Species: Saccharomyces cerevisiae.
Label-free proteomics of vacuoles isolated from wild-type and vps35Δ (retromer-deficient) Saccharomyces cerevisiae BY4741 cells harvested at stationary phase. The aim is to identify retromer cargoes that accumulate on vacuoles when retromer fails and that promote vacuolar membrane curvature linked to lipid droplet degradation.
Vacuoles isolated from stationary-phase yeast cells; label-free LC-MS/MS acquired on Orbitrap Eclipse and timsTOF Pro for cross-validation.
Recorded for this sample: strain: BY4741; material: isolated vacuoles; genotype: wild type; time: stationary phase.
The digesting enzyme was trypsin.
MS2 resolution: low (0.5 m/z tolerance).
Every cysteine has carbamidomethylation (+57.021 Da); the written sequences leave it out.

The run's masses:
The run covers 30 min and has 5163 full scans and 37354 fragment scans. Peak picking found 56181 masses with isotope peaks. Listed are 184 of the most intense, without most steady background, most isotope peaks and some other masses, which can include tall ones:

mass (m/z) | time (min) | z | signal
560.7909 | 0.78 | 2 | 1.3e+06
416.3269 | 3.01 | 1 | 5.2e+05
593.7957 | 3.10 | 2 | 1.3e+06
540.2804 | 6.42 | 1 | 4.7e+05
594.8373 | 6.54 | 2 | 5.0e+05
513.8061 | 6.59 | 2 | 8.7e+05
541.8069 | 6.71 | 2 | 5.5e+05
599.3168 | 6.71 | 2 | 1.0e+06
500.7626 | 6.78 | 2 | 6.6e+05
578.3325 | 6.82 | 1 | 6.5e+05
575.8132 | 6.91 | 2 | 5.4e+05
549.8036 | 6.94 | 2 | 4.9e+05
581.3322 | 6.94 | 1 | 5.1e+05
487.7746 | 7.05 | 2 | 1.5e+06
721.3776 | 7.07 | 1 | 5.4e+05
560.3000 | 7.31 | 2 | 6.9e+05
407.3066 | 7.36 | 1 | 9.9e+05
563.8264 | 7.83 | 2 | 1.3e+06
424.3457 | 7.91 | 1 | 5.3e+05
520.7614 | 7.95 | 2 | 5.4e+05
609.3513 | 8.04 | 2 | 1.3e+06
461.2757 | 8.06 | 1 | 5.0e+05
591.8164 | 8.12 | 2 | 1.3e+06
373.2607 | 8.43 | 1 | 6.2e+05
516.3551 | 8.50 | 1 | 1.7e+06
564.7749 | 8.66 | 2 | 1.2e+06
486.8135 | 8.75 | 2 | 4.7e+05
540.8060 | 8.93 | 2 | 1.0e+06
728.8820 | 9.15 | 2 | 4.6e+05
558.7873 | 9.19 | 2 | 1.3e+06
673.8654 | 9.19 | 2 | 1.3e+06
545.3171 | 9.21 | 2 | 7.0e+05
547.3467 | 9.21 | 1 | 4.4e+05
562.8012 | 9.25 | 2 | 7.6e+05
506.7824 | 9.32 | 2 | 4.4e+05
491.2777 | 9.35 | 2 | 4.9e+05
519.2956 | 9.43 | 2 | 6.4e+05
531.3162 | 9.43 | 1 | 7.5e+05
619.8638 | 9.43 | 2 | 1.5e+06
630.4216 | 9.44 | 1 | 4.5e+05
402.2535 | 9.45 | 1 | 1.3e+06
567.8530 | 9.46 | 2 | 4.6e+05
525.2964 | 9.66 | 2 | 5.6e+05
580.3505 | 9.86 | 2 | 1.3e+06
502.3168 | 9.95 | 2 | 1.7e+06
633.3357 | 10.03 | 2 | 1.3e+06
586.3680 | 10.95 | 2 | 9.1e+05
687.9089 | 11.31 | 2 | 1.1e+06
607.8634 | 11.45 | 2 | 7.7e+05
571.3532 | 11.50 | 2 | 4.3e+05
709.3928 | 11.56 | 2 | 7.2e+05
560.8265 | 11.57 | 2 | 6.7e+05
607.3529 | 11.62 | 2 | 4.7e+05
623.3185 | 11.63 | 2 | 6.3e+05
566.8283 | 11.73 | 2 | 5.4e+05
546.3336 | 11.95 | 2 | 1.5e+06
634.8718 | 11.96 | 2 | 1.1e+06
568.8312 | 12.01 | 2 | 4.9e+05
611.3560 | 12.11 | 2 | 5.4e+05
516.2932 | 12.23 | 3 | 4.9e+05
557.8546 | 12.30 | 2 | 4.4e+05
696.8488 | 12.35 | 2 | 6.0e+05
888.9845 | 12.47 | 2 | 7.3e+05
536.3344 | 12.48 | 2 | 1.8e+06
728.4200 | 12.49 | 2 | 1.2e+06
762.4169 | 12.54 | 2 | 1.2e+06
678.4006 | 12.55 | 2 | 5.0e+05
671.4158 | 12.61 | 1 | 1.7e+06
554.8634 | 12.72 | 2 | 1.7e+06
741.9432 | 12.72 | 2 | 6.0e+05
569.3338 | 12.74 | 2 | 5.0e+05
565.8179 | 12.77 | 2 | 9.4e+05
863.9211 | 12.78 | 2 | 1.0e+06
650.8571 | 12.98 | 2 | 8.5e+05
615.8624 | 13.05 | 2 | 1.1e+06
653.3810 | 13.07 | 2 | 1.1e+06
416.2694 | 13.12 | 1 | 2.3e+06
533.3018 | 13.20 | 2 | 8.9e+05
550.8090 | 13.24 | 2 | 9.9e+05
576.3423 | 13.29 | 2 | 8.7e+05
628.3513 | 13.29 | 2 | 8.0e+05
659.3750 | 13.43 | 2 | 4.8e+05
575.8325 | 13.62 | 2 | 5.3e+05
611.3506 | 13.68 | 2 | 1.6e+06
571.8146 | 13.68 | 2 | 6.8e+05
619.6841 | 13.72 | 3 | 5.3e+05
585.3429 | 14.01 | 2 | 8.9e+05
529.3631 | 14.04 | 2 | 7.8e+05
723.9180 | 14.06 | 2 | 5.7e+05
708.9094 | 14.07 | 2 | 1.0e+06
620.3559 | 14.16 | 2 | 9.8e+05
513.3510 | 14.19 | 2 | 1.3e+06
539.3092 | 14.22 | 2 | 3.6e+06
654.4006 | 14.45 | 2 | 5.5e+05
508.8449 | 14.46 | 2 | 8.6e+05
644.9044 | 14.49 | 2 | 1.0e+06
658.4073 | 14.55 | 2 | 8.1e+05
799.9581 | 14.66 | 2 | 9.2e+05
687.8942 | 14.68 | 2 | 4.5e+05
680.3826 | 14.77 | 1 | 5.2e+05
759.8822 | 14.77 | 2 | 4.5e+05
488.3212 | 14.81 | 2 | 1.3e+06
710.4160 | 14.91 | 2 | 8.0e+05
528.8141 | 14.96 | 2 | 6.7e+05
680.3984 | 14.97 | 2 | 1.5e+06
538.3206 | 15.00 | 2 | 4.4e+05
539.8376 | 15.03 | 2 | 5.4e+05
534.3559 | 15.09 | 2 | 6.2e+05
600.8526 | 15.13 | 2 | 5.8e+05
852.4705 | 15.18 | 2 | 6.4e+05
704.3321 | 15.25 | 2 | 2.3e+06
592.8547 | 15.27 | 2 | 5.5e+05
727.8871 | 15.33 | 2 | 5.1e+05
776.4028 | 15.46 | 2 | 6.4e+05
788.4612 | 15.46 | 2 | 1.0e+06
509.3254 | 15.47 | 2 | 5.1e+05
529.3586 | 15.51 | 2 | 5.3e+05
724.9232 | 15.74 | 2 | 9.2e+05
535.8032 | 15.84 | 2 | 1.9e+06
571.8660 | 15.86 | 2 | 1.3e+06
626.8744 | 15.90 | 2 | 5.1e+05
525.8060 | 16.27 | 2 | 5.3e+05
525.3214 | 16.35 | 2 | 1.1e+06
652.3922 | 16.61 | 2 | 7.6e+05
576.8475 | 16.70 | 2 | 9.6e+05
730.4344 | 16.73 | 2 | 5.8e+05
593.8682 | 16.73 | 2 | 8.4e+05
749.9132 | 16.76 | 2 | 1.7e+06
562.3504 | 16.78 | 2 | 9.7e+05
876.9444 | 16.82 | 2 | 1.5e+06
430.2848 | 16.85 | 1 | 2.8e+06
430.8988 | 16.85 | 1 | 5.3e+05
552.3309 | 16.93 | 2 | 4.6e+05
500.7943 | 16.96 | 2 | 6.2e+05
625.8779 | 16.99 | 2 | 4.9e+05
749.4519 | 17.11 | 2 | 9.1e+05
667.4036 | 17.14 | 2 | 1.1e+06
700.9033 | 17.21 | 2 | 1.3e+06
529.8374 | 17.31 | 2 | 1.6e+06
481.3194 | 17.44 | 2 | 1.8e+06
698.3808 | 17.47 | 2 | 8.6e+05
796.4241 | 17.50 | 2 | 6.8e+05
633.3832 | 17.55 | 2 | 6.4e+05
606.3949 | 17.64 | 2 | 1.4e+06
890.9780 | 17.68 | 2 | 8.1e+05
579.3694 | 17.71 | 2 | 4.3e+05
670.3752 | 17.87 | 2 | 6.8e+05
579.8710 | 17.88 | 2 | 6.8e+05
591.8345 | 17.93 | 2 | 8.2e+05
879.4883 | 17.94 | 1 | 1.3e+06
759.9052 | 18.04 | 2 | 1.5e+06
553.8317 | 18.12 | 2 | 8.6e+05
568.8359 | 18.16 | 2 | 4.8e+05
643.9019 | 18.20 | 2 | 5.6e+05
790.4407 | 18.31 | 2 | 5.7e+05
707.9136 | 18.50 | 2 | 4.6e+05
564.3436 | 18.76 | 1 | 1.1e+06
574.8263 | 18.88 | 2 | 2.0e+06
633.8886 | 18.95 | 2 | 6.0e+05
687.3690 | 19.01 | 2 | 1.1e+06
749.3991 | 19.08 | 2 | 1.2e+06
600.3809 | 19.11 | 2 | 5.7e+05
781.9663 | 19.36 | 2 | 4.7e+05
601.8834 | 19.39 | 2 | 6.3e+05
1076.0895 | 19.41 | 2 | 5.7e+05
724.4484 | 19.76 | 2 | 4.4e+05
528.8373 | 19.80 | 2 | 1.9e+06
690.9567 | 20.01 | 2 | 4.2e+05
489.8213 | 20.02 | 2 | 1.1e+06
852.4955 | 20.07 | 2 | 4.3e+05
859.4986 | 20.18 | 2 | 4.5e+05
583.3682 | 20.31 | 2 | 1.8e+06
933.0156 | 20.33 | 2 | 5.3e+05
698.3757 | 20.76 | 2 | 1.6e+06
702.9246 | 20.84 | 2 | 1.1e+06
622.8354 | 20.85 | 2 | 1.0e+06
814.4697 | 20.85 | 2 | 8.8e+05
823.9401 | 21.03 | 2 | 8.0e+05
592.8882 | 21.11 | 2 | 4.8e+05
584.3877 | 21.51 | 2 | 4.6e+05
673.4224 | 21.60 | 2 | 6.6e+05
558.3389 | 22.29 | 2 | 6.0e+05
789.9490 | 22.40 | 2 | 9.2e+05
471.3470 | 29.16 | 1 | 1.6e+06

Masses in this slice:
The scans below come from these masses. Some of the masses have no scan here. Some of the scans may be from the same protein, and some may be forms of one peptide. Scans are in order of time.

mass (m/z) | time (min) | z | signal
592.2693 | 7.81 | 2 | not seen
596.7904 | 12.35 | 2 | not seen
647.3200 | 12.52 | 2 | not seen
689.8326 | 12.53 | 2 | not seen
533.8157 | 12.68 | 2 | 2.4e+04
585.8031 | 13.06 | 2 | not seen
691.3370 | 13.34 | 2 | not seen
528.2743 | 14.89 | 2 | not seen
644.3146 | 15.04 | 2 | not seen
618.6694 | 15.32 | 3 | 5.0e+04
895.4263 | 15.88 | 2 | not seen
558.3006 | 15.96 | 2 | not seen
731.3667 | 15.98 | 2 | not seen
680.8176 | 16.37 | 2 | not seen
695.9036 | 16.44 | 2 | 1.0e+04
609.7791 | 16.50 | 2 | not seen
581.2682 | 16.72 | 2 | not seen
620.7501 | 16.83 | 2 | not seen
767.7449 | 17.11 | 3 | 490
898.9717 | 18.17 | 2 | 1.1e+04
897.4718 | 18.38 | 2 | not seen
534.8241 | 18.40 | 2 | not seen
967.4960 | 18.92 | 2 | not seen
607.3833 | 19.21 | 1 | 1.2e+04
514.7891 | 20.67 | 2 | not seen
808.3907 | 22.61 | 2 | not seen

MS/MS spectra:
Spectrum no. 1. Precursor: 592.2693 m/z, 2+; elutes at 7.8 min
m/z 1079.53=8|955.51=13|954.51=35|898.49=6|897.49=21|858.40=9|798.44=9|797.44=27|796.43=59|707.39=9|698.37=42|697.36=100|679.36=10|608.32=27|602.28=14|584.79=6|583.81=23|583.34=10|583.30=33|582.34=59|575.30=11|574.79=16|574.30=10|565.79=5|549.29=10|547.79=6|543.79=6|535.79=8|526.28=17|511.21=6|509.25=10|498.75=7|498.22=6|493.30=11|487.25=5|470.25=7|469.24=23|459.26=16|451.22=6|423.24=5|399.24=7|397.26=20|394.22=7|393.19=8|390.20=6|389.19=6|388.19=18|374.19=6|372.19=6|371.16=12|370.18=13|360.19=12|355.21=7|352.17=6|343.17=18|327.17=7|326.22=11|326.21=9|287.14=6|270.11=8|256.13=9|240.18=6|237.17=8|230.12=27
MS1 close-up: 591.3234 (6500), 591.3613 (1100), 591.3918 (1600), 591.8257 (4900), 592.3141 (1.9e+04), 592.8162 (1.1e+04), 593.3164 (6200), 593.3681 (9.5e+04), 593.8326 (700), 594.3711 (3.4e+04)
Peak annotations:
mz,ion
326.22,y3
397.26,y4
582.34,y6
697.36,y7
796.43,y8
897.49,y9
954.51,y10
230.12,b2
287.14,b3
388.19,b4
487.25,b5
602.28,b6
858.40,b9
547.79,b11^2+
679.36,y7-H2O
270.11,b3-NH3
370.18,b4-H2O
469.24,b5-H2O
360.19,a4
459.26,a5
574.30,a6
389.19,b4 13C
698.37,y7 13C
797.44,y8 13C
898.49,y9 13C
955.51,y10 13C
Leading candidate: NDGTVDGQAHVA
P(correct): 0.99
Alternatives: none close
From: Intermembrane lipid transfer protein VPS13 (VPS13, Q07878)

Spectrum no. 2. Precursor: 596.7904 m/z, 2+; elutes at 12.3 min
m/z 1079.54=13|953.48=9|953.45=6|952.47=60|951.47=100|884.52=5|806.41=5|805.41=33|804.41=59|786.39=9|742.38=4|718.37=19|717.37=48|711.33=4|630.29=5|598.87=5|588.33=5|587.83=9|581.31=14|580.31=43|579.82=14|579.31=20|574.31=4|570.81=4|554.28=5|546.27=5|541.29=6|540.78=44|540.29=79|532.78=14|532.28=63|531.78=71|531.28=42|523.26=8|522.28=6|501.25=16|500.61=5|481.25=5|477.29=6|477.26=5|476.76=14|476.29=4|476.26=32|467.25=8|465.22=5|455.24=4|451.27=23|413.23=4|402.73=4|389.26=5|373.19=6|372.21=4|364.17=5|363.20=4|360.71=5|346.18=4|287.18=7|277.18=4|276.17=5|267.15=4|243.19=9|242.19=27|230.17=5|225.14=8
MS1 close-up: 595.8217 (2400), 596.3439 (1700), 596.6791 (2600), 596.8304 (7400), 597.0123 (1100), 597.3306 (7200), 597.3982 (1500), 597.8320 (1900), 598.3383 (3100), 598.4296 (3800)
Peak annotations:
mz,ion
451.27,y3
580.31,y4
717.37,y5
804.41,y6
402.73,y6^2+
951.47,y7
1079.54,y8
540.29,y8^2+
242.19,b2
389.26,b3
476.26,b4
742.38,b6
287.18,y2-NH3
786.39,y6-H2O
225.14,b2-NH3
372.21,b3-NH3
587.83,prec-H2O^2+
581.31,y4 13C
718.37,y5 13C
805.41,y6 13C
952.47,y7 13C
Leading candidate: IQFSHEFER
P(correct): 0.99
Alternatives: none close
From: Intermembrane lipid transfer protein VPS13 (VPS13, Q07878)

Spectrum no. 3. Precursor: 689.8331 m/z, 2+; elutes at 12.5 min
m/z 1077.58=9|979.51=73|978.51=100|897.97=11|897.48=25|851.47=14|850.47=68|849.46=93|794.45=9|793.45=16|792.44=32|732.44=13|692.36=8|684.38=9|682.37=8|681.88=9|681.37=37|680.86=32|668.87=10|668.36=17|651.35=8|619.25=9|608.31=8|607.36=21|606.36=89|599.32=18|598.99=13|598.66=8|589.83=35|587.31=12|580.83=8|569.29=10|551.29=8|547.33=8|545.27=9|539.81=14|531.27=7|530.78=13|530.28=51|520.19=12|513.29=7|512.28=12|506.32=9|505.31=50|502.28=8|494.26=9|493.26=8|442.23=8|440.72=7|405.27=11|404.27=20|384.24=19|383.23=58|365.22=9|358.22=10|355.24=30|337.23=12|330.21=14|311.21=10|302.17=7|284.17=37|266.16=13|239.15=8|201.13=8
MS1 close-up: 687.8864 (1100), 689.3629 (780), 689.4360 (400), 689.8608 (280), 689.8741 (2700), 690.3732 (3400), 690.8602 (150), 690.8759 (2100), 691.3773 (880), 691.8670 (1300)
Peak annotations:
mz,ion
404.27,y3
505.31,y4
606.36,y5
792.44,y6
849.46,y7
978.51,y8
1077.58,y9
589.83,y10^2+
201.13,b2
302.17,b3
530.28,b5
587.31,b6
580.83,y10-H2O^2+
284.17,b3-H2O
383.23,b4-H2O
512.28,b5-H2O
569.29,b6-H2O
502.28,a5
680.86,prec-H2O^2+
384.24,b4-H2O 13C
506.32,y4 13C
607.36,y5 13C
793.45,y6 13C
979.51,y8 13C
Leading candidate: EATVEGWTTQTR
P(correct): 0.99
Alternatives: none close
From: Intermembrane lipid transfer protein VPS13 (VPS13, Q07878)

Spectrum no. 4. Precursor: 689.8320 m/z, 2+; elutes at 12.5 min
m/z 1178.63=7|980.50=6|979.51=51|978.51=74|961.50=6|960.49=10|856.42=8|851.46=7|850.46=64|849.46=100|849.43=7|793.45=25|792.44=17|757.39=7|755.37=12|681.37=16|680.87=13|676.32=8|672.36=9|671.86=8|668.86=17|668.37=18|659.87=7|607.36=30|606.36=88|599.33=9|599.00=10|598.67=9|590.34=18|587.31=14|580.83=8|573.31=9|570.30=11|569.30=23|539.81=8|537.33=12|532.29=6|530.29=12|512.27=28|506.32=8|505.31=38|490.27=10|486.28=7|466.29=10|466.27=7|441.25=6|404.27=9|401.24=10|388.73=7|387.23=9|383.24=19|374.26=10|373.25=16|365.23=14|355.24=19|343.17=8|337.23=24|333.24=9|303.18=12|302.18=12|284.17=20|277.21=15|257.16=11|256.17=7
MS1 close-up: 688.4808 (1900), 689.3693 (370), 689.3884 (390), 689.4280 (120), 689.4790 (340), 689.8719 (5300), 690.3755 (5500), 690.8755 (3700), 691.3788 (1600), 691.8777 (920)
The same precursor as scan 3 and at about the same time. Recurring here: that scan's b5, b6, y3, y4, y5, y6, y7 and y8.
Peak annotations:
mz,ion
404.27,y3
505.31,y4
606.36,y5
792.44,y6
849.46,y7
978.51,y8
1178.63,y10
302.18,b3
401.24,b4
530.29,b5
587.31,b6
387.23,y3-NH3
960.49,y8-H2O
580.83,y10-H2O^2+
284.17,b3-H2O
383.24,b4-H2O
512.27,b5-H2O
569.30,b6-H2O
755.37,b7-H2O
856.42,b8-H2O
373.25,a4
680.87,prec-H2O^2+
506.32,y4 13C
570.30,b6-H2O 13C
607.36,y5 13C
850.46,y7 13C
979.51,y8 13C
Leading candidate: EATVEGWTTQTR
P(correct): 0.99
Alternatives: none close
From: Intermembrane lipid transfer protein VPS13 (VPS13, Q07878)

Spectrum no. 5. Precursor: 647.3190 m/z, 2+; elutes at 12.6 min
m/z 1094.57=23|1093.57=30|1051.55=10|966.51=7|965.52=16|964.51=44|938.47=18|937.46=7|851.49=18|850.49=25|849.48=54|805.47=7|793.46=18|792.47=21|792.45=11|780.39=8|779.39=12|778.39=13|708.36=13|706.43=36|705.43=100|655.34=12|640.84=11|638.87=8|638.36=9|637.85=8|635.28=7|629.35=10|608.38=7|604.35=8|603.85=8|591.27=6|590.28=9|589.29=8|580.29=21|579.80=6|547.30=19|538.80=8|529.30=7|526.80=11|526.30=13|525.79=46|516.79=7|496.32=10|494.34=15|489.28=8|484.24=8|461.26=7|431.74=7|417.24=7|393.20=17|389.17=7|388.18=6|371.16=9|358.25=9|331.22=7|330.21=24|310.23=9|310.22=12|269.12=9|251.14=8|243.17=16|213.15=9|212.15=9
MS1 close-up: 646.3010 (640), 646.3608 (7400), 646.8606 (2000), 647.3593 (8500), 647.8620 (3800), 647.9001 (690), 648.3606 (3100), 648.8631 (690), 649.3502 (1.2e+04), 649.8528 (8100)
Peak annotations:
mz,ion
310.22,y2
494.34,y4
608.38,y5
705.43,y6
792.47,y7
849.48,y8
964.51,y9
1093.57,y10
547.30,y10^2+
603.85,y11^2+
330.21,b3
589.29,b6
590.28,y5-H2O
484.24,b5-H2O
417.24,a4
638.36,prec-H2O^2+
706.43,y6 13C
850.49,y8 13C
965.52,y9 13C
1094.57,y10 13C
Leading candidate: SLEDGSPNALYK
P(correct): 0.99
Alternatives: none close
From: Intermembrane lipid transfer protein VPS13 (VPS13, Q07878)

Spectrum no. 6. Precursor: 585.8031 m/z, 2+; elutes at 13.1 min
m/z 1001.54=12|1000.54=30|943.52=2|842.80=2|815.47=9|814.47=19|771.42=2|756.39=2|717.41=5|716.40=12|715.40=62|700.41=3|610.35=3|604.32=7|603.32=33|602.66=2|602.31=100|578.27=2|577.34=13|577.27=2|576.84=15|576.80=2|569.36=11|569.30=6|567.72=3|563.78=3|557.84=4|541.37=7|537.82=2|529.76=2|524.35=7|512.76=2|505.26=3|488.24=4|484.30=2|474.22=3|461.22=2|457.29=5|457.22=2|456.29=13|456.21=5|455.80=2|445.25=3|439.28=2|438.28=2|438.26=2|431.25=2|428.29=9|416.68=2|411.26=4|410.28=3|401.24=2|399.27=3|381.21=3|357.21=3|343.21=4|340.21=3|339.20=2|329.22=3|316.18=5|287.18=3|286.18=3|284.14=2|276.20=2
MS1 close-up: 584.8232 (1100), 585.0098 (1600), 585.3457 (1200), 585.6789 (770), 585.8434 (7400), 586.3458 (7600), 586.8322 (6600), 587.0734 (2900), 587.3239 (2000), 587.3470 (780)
Peak annotations:
mz,ion
276.20,y2
505.26,y4
602.31,y5
715.40,y6
814.47,y7
943.52,y8
1000.54,y9
357.21,b4
456.29,b5
569.36,b6
488.24,y4-NH3
339.20,b4-H2O
438.26,b5-H2O
329.22,a4
428.29,a5
541.37,a6
576.84,prec-H2O^2+
457.22,b5 13C
716.40,y6 13C
815.47,y7 13C
1001.54,y9 13C
Leading candidate: GIGEVIPNDEK
P(correct): 0.99
Alternatives: none close
From: Iron transport multicopper oxidase FET5 (FET5, P43561)

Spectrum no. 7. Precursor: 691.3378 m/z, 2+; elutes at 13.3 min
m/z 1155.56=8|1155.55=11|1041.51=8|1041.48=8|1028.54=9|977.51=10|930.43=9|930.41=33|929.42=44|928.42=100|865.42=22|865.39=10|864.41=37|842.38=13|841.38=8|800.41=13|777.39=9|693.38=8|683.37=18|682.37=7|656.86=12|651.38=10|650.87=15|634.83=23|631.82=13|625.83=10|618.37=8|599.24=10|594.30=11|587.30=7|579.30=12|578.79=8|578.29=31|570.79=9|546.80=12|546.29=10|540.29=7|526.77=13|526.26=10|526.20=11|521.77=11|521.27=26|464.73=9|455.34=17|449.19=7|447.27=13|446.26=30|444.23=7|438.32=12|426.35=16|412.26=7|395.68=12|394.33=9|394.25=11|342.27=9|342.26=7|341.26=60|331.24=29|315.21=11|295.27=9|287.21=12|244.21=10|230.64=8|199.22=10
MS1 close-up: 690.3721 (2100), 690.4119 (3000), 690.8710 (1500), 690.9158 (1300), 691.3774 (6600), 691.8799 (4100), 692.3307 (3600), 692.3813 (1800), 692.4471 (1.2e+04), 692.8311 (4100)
Peak annotations:
mz,ion
244.21,y2
331.24,y3
446.26,y4
841.38,y7
928.42,y8
464.73,y8^2+
1041.48,y9
521.27,y9^2+
1155.55,y10
578.29,y10^2+
634.83,y11^2+
341.26,b3
412.26,y7-H2O^2+
199.22,a2
426.35,a4
682.37,prec-H2O^2+
929.42,y8 13C
Leading candidate: LLNISM[Oxidation]TM[Oxidation]DSPK
P(correct): 0.99
Alternatives: none close
From: Intermembrane lipid transfer protein VPS13 (VPS13, Q07878)

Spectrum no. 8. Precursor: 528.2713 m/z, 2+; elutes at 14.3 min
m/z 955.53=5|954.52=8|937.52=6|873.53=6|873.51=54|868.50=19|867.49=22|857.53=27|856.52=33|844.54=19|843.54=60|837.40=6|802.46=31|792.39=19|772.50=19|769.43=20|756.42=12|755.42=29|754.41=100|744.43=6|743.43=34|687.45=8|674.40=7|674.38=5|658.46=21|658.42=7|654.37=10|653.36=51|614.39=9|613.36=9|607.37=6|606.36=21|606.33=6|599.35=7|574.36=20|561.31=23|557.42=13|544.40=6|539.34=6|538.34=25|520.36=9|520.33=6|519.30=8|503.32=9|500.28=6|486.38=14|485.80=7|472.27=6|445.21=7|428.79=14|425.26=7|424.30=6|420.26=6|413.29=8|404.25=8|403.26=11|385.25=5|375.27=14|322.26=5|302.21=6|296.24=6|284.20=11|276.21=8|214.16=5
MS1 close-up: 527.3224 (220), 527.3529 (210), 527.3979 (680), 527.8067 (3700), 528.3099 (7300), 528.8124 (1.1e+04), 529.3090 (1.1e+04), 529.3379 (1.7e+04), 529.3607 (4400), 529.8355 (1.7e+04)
Peak annotations:
mz,ion
276.21,y2
375.27,y3
538.34,y4
653.36,y5
754.41,y6
867.49,y7
954.52,y8
302.21,b3
403.26,b4
520.36,y4-H2O
937.52,y8-NH3
284.20,b3-H2O
385.25,b4-H2O
500.28,b5-H2O
519.30,prec-H2O^2+
539.34,y4 13C
654.37,y5 13C
755.42,y6 13C
955.53,y8 13C
Leading candidate: TSLTDYVTR
P(correct): 0.99
Alternatives: none close
From: ATP-dependent molecular chaperone HSC82 (HSC82, P15108) (or a close relative)

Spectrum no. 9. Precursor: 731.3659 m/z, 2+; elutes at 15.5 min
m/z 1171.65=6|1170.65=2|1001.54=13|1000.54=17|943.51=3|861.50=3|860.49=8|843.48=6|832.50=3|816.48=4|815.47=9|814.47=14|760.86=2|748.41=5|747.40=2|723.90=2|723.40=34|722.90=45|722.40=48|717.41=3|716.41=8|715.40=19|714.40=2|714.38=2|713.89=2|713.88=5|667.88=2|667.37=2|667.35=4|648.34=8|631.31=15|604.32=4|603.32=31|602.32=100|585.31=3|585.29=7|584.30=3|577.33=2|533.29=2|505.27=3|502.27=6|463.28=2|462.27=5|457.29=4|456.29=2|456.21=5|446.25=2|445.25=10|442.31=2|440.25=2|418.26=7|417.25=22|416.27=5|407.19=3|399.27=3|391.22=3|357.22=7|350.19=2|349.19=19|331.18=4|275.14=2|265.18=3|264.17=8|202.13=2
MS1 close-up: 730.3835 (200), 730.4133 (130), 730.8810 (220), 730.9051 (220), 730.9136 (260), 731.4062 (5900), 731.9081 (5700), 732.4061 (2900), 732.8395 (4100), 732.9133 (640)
Against scan 6, this peptide measures about 291.13 Da heavier. Recurring here: that scan's y4, y5, y6, y7, y8 and y9. Shifted by that mass: that scan's b4 to 648.34 (b6 here), b5 to 747.40 (b7 here), b6 to 860.49 (b8 here).
Peak annotations:
mz,ion
391.22,y3
505.27,y4
602.32,y5
715.40,y6
814.47,y7
943.51,y8
1000.54,y9
1170.65,y11
667.35,y12^2+
349.19,b3
462.27,b4
648.34,b6
747.40,b7
860.49,b8
584.30,y5-H2O
585.29,y5-NH3
275.14,b2-NH3
331.18,b3-H2O
445.25,b4-NH3
502.27,b5-NH3
631.31,b6-NH3
843.48,b8-NH3
264.17,a2
832.50,a8
722.40,prec-H2O^2+
350.19,b3 13C
446.25,b4-NH3 13C
603.32,y5 13C
716.41,y6 13C
815.47,y7 13C
861.50,b8 13C
1001.54,y9 13C
Leading candidate: QYGIGEVIPNDEK
P(correct): 0.99
Alternatives: none close
From: Iron transport multicopper oxidase FET5 (FET5, P43561)

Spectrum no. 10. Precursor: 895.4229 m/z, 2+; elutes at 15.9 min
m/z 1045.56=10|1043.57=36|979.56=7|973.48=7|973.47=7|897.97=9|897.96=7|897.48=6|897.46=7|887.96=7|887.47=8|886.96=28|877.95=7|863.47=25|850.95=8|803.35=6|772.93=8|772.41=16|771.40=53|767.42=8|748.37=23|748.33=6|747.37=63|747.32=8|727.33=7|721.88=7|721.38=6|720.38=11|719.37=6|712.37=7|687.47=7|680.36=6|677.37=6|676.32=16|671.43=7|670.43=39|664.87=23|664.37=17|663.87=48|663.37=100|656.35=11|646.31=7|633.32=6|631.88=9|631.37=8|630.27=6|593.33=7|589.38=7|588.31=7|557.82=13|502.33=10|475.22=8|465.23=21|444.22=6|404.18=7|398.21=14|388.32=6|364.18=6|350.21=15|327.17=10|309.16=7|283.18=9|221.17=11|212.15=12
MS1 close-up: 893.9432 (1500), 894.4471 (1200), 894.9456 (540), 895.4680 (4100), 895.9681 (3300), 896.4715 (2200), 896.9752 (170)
Peak annotations:
mz,ion
502.33,y4
670.43,y6
1043.57,y9
557.82,y10^2+
663.37,y12^2+
771.40,y14^2+
350.21,b3
465.23,b4
676.32,b6
747.37,b7
973.48,b9
221.17,a2
719.37,a7
671.43,y6 13C
677.37,b6 13C
748.33,b7 13C
Leading candidate: TFTDPNAPEM[Oxidation]PADVLR
P(correct): 0.99
Alternatives: none close
From: Intermembrane lipid transfer protein VPS13 (VPS13, Q07878)

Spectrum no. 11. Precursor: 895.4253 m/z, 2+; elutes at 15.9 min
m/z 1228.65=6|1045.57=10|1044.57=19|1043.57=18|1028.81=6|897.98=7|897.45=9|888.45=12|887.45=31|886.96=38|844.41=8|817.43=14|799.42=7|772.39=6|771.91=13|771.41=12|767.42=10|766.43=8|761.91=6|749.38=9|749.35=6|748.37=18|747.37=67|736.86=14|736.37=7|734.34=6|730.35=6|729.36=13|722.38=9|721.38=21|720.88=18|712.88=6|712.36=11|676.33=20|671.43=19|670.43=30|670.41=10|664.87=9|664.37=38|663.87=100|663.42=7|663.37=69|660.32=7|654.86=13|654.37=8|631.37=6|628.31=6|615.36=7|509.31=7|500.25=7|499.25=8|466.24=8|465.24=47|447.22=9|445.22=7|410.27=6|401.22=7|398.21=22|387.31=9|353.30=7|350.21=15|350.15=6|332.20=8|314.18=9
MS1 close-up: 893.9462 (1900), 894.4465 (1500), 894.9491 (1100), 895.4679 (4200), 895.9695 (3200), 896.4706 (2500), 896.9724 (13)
Same precursor as scan 10 and at about the same time. Recurring here: scan 10's b3, b4, b6, b7, y6, y9, y12^2+ and y14^2+.
Peak annotations:
mz,ion
387.31,y3
670.43,y6
817.43,y7
1043.57,y9
1228.65,y11
663.37,y12^2+
720.88,y13^2+
771.41,y14^2+
350.21,b3
465.24,b4
676.33,b6
747.37,b7
844.41,b8
799.42,y7-H2O
654.37,y12-H2O^2+
332.20,b3-H2O
447.22,b4-H2O
729.36,b7-H2O
466.24,b4 13C
748.37,b7 13C
Leading candidate: TFTDPNAPEM[Oxidation]PADVLR
P(correct): 0.99
Alternatives: none close
From: Intermembrane lipid transfer protein VPS13 (VPS13, Q07878)

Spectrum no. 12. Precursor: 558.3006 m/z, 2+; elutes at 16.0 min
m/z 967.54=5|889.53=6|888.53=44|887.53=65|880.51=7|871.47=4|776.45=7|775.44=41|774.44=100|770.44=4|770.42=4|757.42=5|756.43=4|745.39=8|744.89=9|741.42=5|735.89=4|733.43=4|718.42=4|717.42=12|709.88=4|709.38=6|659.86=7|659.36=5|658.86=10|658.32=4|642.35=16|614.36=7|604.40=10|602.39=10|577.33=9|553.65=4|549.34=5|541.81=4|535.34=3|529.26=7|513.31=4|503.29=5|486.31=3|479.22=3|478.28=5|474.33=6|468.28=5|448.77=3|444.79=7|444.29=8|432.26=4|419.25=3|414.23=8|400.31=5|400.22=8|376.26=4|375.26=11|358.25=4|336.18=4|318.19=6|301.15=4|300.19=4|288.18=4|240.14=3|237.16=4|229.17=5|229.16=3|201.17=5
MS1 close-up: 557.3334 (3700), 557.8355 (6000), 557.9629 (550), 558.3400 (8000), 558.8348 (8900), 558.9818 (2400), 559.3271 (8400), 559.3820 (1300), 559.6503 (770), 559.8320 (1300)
Peak annotations:
mz,ion
375.26,y3
474.33,y4
602.39,y5
717.42,y6
774.44,y7
887.53,y8
444.29,y8^2+
642.35,b6
741.42,b7
358.25,y3-NH3
756.43,y7-H2O
757.42,y7-NH3
201.17,a2
486.31,a5
614.36,a6
718.42,y6 13C
775.44,y7 13C
888.53,y8 13C
Leading candidate: DILGDQVEKV
P(correct): 0.99
Alternatives: none close
From: ATP-dependent molecular chaperone HSC82 (HSC82, P15108)

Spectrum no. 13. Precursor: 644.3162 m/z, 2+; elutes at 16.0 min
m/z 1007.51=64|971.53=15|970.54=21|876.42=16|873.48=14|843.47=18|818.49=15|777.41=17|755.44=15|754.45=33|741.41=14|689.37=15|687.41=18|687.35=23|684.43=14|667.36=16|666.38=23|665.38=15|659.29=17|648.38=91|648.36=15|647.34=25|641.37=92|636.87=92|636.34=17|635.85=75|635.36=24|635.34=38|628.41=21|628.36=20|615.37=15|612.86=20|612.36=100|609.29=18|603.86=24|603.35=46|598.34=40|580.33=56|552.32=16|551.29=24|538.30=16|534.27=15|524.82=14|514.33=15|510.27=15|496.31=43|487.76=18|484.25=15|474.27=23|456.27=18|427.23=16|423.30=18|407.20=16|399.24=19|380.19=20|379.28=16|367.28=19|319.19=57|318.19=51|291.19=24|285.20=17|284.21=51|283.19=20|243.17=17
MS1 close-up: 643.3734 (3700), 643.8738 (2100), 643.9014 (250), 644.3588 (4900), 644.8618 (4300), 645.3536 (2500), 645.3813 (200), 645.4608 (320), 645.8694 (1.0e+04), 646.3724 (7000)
Peak annotations:
mz,ion
284.21,y2
399.24,y3
641.37,y5
754.45,y6
970.54,y8
318.19,b3
534.27,b5
647.34,b6
510.27,y4-H2O
635.34,prec-H2O^2+
755.44,y6 13C
971.53,y8 13C
Leading candidate: M[Oxidation]GIESLLEDHK
P(correct): 0.98
Alternatives: none close
From: Intermembrane lipid transfer protein VPS13 (VPS13, Q07878)

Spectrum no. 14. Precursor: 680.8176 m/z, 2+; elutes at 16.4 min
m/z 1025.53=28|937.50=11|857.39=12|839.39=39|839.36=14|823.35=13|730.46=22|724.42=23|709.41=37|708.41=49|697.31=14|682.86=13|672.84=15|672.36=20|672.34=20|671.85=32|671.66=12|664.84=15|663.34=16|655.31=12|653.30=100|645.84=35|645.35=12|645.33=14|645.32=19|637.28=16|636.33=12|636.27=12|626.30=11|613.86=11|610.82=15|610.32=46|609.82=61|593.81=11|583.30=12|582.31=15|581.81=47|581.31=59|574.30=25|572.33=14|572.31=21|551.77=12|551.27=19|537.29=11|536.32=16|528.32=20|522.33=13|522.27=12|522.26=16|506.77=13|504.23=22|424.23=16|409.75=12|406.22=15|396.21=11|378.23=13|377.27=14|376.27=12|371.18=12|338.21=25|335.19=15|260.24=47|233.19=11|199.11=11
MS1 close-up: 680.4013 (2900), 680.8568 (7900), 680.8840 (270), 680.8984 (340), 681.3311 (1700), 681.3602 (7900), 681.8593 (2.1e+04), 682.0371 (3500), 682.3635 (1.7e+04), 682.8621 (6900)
Peak annotations:
mz,ion
260.24,y2
522.26,y4
708.41,y5
823.35,y6
937.50,y7
581.31,y9^2+
609.82,y10^2+
645.32,y11^2+
424.23,b5
653.30,b7
839.39,b8
406.22,b5-H2O
636.27,b7-NH3
396.21,a5
671.85,prec-H2O^2+
Leading candidate: AAGHSNDWFDLK
P(correct): 0.99
Alternatives: none close
From: Iron transport multicopper oxidase FET5 (FET5, P43561)

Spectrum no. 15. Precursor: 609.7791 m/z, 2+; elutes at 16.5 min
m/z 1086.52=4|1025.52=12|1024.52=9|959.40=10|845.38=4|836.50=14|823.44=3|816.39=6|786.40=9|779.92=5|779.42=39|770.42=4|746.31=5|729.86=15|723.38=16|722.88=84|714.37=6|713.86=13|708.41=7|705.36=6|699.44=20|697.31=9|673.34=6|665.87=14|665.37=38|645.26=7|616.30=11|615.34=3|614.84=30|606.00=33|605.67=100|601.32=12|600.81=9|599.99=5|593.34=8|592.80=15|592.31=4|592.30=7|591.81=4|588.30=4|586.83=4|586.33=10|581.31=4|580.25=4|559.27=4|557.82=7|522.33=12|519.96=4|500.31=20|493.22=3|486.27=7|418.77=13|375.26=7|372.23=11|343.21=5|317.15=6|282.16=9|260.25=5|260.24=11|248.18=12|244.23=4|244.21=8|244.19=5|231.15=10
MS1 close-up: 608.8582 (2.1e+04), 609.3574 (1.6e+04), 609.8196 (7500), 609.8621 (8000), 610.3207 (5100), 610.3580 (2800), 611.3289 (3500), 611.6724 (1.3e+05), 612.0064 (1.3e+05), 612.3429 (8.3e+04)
Relative to scan 14, the neutral mass is about 142.08 Da lighter. Shared peaks include that scan's y2, y4, y5, y6 and y9^2+. Moved by the same mass: that scan's b5 to 282.16 (b3 here), b8 to 697.31 (b6 here).
Peak annotations:
mz,ion
260.24,y2
375.26,y3
522.33,y4
708.41,y5
823.44,y6
1024.52,y8
581.31,y9^2+
282.16,b3
697.31,b6
959.40,b8
493.22,b5-H2O
816.39,a7
600.81,prec-H2O^2+
Leading candidate: GHSNDWFDLK
P(correct): 0.90
Alternatives: none close
From: Iron transport multicopper oxidase FET5 (FET5, P43561)

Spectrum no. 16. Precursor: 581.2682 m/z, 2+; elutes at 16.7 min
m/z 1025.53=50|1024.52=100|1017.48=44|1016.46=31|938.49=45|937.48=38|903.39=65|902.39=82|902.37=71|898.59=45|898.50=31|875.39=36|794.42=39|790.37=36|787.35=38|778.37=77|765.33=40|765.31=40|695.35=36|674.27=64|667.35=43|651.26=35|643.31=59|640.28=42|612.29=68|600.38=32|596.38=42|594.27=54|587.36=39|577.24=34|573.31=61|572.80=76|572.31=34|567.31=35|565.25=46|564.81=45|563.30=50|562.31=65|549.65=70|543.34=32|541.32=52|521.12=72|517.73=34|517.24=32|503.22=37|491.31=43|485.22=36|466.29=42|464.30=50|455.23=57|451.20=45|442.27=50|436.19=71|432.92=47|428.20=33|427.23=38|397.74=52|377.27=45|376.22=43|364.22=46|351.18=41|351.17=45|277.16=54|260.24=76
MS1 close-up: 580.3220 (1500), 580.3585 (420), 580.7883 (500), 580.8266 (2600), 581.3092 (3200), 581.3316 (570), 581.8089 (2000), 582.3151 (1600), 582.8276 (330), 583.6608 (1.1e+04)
Relative to scan 15, the neutral mass is about 57.02 Da lighter. Shared peaks include that scan's y2 and y8. Shifted by that mass: scan 15's b6 to 640.28 (b5 here), b8 to 902.39 (b7 here).
Peak annotations:
mz,ion
260.24,y2
937.48,y7
1024.52,y8
640.28,b5
787.35,b6
902.39,b7
572.31,prec-H2O^2+
1025.53,y8 13C
Leading candidate: HSNDWFDLK
P(correct): 0.95
Alternatives: none close
From: Iron transport multicopper oxidase FET5 (FET5, P43561)

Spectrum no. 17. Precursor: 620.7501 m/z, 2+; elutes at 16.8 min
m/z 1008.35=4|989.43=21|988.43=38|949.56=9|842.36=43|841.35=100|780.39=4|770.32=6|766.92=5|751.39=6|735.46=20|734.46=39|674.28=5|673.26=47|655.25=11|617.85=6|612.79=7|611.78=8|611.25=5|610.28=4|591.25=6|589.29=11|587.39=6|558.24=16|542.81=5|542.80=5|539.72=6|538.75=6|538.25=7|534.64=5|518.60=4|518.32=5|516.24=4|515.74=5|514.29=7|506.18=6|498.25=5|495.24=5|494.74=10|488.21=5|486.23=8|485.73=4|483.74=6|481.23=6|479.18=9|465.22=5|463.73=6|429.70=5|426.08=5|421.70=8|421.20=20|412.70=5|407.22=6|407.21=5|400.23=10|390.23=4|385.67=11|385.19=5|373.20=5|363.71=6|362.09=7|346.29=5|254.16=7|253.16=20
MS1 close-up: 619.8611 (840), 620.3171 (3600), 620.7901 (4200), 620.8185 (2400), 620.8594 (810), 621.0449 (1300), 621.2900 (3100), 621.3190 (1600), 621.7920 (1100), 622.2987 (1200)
Peak annotations:
mz,ion
253.16,y2
400.23,y3
558.24,b5
673.26,b6
770.32,b7
385.67,b7^2+
841.35,b8
421.20,b8^2+
988.43,b9
494.74,b9^2+
655.25,b6-H2O
611.78,prec-H2O^2+
674.28,b6 13C
842.36,b8 13C
989.43,b9 13C
Leading candidate: GHSEM[Oxidation]DPAFSF
P(correct): 0.99
Alternatives: none close
From: Intermembrane lipid transfer protein VPS13 (VPS13, Q07878)

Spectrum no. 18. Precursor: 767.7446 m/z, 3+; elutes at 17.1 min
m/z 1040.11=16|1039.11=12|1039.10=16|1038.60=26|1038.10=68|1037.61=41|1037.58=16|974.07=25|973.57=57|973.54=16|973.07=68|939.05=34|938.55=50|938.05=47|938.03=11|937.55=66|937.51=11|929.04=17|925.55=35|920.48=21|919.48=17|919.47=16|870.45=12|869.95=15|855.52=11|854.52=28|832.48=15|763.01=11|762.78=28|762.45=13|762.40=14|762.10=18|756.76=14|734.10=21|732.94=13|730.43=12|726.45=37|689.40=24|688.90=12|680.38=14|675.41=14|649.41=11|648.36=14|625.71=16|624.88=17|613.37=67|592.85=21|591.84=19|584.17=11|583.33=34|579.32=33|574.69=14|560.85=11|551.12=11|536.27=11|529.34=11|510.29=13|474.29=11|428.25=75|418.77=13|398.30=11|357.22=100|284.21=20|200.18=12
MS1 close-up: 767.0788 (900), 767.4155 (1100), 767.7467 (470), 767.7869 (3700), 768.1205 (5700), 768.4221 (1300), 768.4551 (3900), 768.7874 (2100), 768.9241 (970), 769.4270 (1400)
Peak annotations:
mz,ion
284.21,y2
613.37,y5
726.45,y6
854.52,y7
925.55,y8
591.84,y10^2+
648.36,y11^2+
832.48,y14^2+
937.55,y16^2+
973.07,y17^2+
1037.61,y18^2+
357.22,b3
428.25,b4
688.90,b12^2+
200.18,a2
762.10,prec-H2O^3+
855.52,y7 13C
Leading candidate: NLEAPLRDPIQEAQLSELHK
P(correct): 0.99
Alternatives: none close
From: Intermembrane lipid transfer protein VPS13 (VPS13, Q07878)

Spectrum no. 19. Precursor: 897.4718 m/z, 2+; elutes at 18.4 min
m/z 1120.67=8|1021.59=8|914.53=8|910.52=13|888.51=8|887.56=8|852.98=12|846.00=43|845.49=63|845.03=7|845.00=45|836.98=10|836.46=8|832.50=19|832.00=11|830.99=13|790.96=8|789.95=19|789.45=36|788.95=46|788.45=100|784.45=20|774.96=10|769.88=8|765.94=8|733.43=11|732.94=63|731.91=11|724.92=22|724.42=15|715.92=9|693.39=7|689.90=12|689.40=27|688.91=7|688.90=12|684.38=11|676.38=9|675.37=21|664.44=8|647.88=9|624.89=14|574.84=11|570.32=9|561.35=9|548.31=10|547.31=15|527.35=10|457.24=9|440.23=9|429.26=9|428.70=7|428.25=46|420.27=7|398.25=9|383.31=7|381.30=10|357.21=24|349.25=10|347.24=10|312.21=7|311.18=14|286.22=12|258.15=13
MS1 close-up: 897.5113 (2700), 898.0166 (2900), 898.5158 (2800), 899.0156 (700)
Compared with scan 18, the neutral mass is about 507.28 Da lighter. The peaks in common include that scan's b3, b4 and b12^2+. Shifted by that mass: that scan's y7 to 347.24 (y3 here).
Peak annotations:
mz,ion
347.24,y3
547.31,y5
675.37,y6
788.45,y7
357.21,b3
428.25,b4
688.91,b12^2+
845.00,b15^2+
888.51,prec-H2O^2+
676.38,y6 13C
Leading candidate: NLEAPLRDPIQEAQLS
P(correct): 0.99
Alternatives: none close
From: Intermembrane lipid transfer protein VPS13 (VPS13, Q07878)

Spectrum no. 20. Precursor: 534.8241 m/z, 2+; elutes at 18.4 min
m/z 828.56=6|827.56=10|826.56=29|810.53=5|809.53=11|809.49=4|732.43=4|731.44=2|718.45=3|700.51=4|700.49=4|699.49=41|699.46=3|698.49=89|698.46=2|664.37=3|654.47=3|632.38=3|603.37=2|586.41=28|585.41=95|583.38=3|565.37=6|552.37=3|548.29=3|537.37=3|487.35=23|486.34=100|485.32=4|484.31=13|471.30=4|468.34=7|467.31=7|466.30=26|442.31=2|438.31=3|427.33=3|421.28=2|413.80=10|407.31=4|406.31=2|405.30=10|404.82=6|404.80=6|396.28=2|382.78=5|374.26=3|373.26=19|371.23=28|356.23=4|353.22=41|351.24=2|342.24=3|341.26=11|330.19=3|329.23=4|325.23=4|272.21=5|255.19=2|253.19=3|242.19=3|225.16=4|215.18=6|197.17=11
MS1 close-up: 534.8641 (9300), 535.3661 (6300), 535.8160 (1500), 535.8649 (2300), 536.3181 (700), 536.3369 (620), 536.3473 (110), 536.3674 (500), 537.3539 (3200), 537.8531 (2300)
Peak annotations:
mz,ion
272.21,y2
373.26,y3
486.34,y4
585.41,y5
698.49,y6
826.56,y7
413.80,y7^2+
371.23,b3
484.31,b4
583.38,b5
255.19,y2-NH3
356.23,y3-NH3
468.34,y4-H2O
809.53,y7-NH3
225.16,b2-H2O
353.22,b3-H2O
466.30,b4-H2O
565.37,b5-H2O
215.18,a2
374.26,y3 13C
485.32,b4 13C
487.35,y4 13C
586.41,y5 13C
699.46,y6 13C
810.53,y7-NH3 13C
827.56,y7 13C
Leading candidate: ELQLVLTPR
P(correct): 0.99
Alternatives: none close
From: Intermembrane lipid transfer protein VPS13 (VPS13, Q07878)

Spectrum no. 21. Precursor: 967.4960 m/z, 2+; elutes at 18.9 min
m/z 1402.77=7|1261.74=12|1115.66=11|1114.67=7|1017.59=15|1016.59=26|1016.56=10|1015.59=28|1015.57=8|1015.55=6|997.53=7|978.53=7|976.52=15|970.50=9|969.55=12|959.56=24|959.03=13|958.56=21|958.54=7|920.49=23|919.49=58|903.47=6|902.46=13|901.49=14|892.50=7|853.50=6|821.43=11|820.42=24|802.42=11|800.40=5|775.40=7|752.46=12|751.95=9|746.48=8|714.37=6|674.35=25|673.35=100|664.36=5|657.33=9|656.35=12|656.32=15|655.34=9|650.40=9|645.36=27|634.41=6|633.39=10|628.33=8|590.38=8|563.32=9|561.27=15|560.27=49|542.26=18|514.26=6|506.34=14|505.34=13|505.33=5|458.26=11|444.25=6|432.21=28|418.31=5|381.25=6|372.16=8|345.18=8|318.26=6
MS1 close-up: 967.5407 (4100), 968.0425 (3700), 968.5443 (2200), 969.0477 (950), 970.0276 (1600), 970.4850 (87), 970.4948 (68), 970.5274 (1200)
Peak annotations:
mz,ion
418.31,y4
505.34,y5
633.39,y6
746.48,y7
1015.59,y10
1114.67,y11
1261.74,y12
751.95,y14^2+
432.21,b4
560.27,b5
673.35,b6
820.42,b7
919.49,b8
976.52,b9
997.53,y10-H2O
542.26,b5-H2O
655.34,b6-H2O
656.32,b6-NH3
802.42,b7-H2O
901.49,b8-H2O
645.36,a6
561.27,b5 13C
674.35,b6 13C
821.43,b7 13C
920.49,b8 13C
1016.56,y10 13C
Leading candidate: SQDTQIFVGPDIQSTIGK
P(correct): 0.99
Alternatives: none close
From: Intermembrane lipid transfer protein VPS13 (VPS13, Q07878)

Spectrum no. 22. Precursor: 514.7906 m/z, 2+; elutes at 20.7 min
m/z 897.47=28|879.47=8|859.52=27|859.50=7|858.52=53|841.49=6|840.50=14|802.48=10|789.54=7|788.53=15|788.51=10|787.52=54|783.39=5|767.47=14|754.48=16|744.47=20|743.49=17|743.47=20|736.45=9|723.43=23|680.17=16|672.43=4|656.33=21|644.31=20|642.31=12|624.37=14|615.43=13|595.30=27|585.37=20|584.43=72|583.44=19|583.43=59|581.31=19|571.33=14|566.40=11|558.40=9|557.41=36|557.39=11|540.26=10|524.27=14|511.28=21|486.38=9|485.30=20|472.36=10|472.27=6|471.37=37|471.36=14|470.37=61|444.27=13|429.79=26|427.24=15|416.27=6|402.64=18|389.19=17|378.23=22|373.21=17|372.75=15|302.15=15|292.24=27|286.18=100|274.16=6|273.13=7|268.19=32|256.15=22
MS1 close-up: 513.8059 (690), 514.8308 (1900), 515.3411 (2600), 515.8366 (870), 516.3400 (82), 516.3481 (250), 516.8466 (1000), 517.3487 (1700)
Peak annotations:
mz,ion
373.21,y3
470.37,y4
557.41,y5
743.47,y6
858.52,y7
429.79,y7^2+
286.18,b3
472.27,b4
656.33,b6
840.50,y7-H2O
268.19,b3-H2O
471.36,y4 13C
558.40,y5 13C
859.50,y7 13C
Leading candidate: GLDWSPLIK
P(correct): 0.99
Alternatives: none close
From: Ribosome assembly protein RRB1 (RRB1, Q04225)

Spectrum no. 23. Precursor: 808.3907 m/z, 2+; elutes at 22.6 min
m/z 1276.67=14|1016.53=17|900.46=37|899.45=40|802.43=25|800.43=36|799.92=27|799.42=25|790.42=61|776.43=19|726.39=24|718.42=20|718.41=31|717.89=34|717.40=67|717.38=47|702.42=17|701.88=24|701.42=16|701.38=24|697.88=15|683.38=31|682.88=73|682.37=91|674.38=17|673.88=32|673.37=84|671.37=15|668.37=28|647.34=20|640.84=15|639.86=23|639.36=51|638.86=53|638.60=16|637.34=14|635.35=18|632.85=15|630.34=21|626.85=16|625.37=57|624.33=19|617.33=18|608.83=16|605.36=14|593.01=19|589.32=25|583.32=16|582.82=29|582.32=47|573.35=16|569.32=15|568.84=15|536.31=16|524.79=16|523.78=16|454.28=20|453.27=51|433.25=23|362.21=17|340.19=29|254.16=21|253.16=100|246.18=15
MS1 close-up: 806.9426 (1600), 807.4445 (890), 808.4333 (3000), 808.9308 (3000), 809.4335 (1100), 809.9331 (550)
Peak annotations:
mz,ion
253.16,y2
340.19,y3
453.27,y4
802.43,y7
899.45,y8
701.38,y12^2+
362.21,b3
433.25,b4
717.40,b6
1016.53,b9
1276.67,b11
638.86,b11^2+
682.37,b12^2+
582.32,b10^2+ or y5-H2O
799.42,prec-H2O^2+
454.28,y4 13C
Leading candidate: VDFAQRPDSFLSSF
P(correct): 0.99
Alternatives: none close
From: Intermembrane lipid transfer protein VPS13 (VPS13, Q07878)

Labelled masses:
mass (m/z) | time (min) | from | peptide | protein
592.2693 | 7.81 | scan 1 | NDGTVDGQAHVA | VPS13
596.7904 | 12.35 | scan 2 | IQFSHEFER | VPS13
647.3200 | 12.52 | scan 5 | SLEDGSPNALYK | VPS13
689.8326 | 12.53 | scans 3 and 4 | EATVEGWTTQTR | VPS13
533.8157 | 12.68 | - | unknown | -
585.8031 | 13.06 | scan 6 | GIGEVIPNDEK | FET5
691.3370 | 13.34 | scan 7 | LLNISM[Oxidation]TM[Oxidation]DSPK | VPS13
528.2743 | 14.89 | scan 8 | TSLTDYVTR | HSC82 (or a close relative)
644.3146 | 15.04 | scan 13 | M[Oxidation]GIESLLEDHK | VPS13
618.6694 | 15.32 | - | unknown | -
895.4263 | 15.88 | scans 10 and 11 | TFTDPNAPEM[Oxidation]PADVLR | VPS13
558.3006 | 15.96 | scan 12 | DILGDQVEKV | HSC82
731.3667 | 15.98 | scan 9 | QYGIGEVIPNDEK | FET5
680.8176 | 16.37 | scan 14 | AAGHSNDWFDLK | FET5
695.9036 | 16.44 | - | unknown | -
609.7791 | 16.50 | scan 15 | GHSNDWFDLK | FET5
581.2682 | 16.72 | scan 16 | HSNDWFDLK | FET5
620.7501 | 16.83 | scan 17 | GHSEM[Oxidation]DPAFSF | VPS13
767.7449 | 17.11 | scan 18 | NLEAPLRDPIQEAQLSELHK | VPS13
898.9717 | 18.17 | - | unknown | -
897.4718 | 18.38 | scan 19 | NLEAPLRDPIQEAQLS | VPS13
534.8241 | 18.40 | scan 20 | ELQLVLTPR | VPS13
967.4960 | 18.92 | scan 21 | SQDTQIFVGPDIQSTIGK | VPS13
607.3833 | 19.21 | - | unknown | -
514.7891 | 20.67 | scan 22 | GLDWSPLIK | RRB1
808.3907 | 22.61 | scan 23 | VDFAQRPDSFLSSF | VPS13

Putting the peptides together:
- Scans 1, 2, 3, 4, 5, 7, 10, 11, 13, 17, 18, 19, 20, 21 and 23: 13 peptides of Intermembrane lipid transfer protein VPS13 (VPS13, Q07878). These scans cover residues 388-407, 545-558, 564-575, 664-686, 763-780, 1016-1024, 1036-1051, 1443-1454, 1497-1508, 1699-1707 and 1819-1829 of its 3144 residues.
- Scans 6, 9, 14, 15 and 16: 5 peptides of Iron transport multicopper oxidase FET5 (FET5, P43561). These scans cover residues 543-554 and 591-603 of its 622 residues.
- Scans 8 and 12: 2 peptides of ATP-dependent molecular chaperone HSC82 (HSC82, P15108). These scans cover residues 451-459 and 552-561 of its 705 residues. 1 of the peptides could also come from a close relative.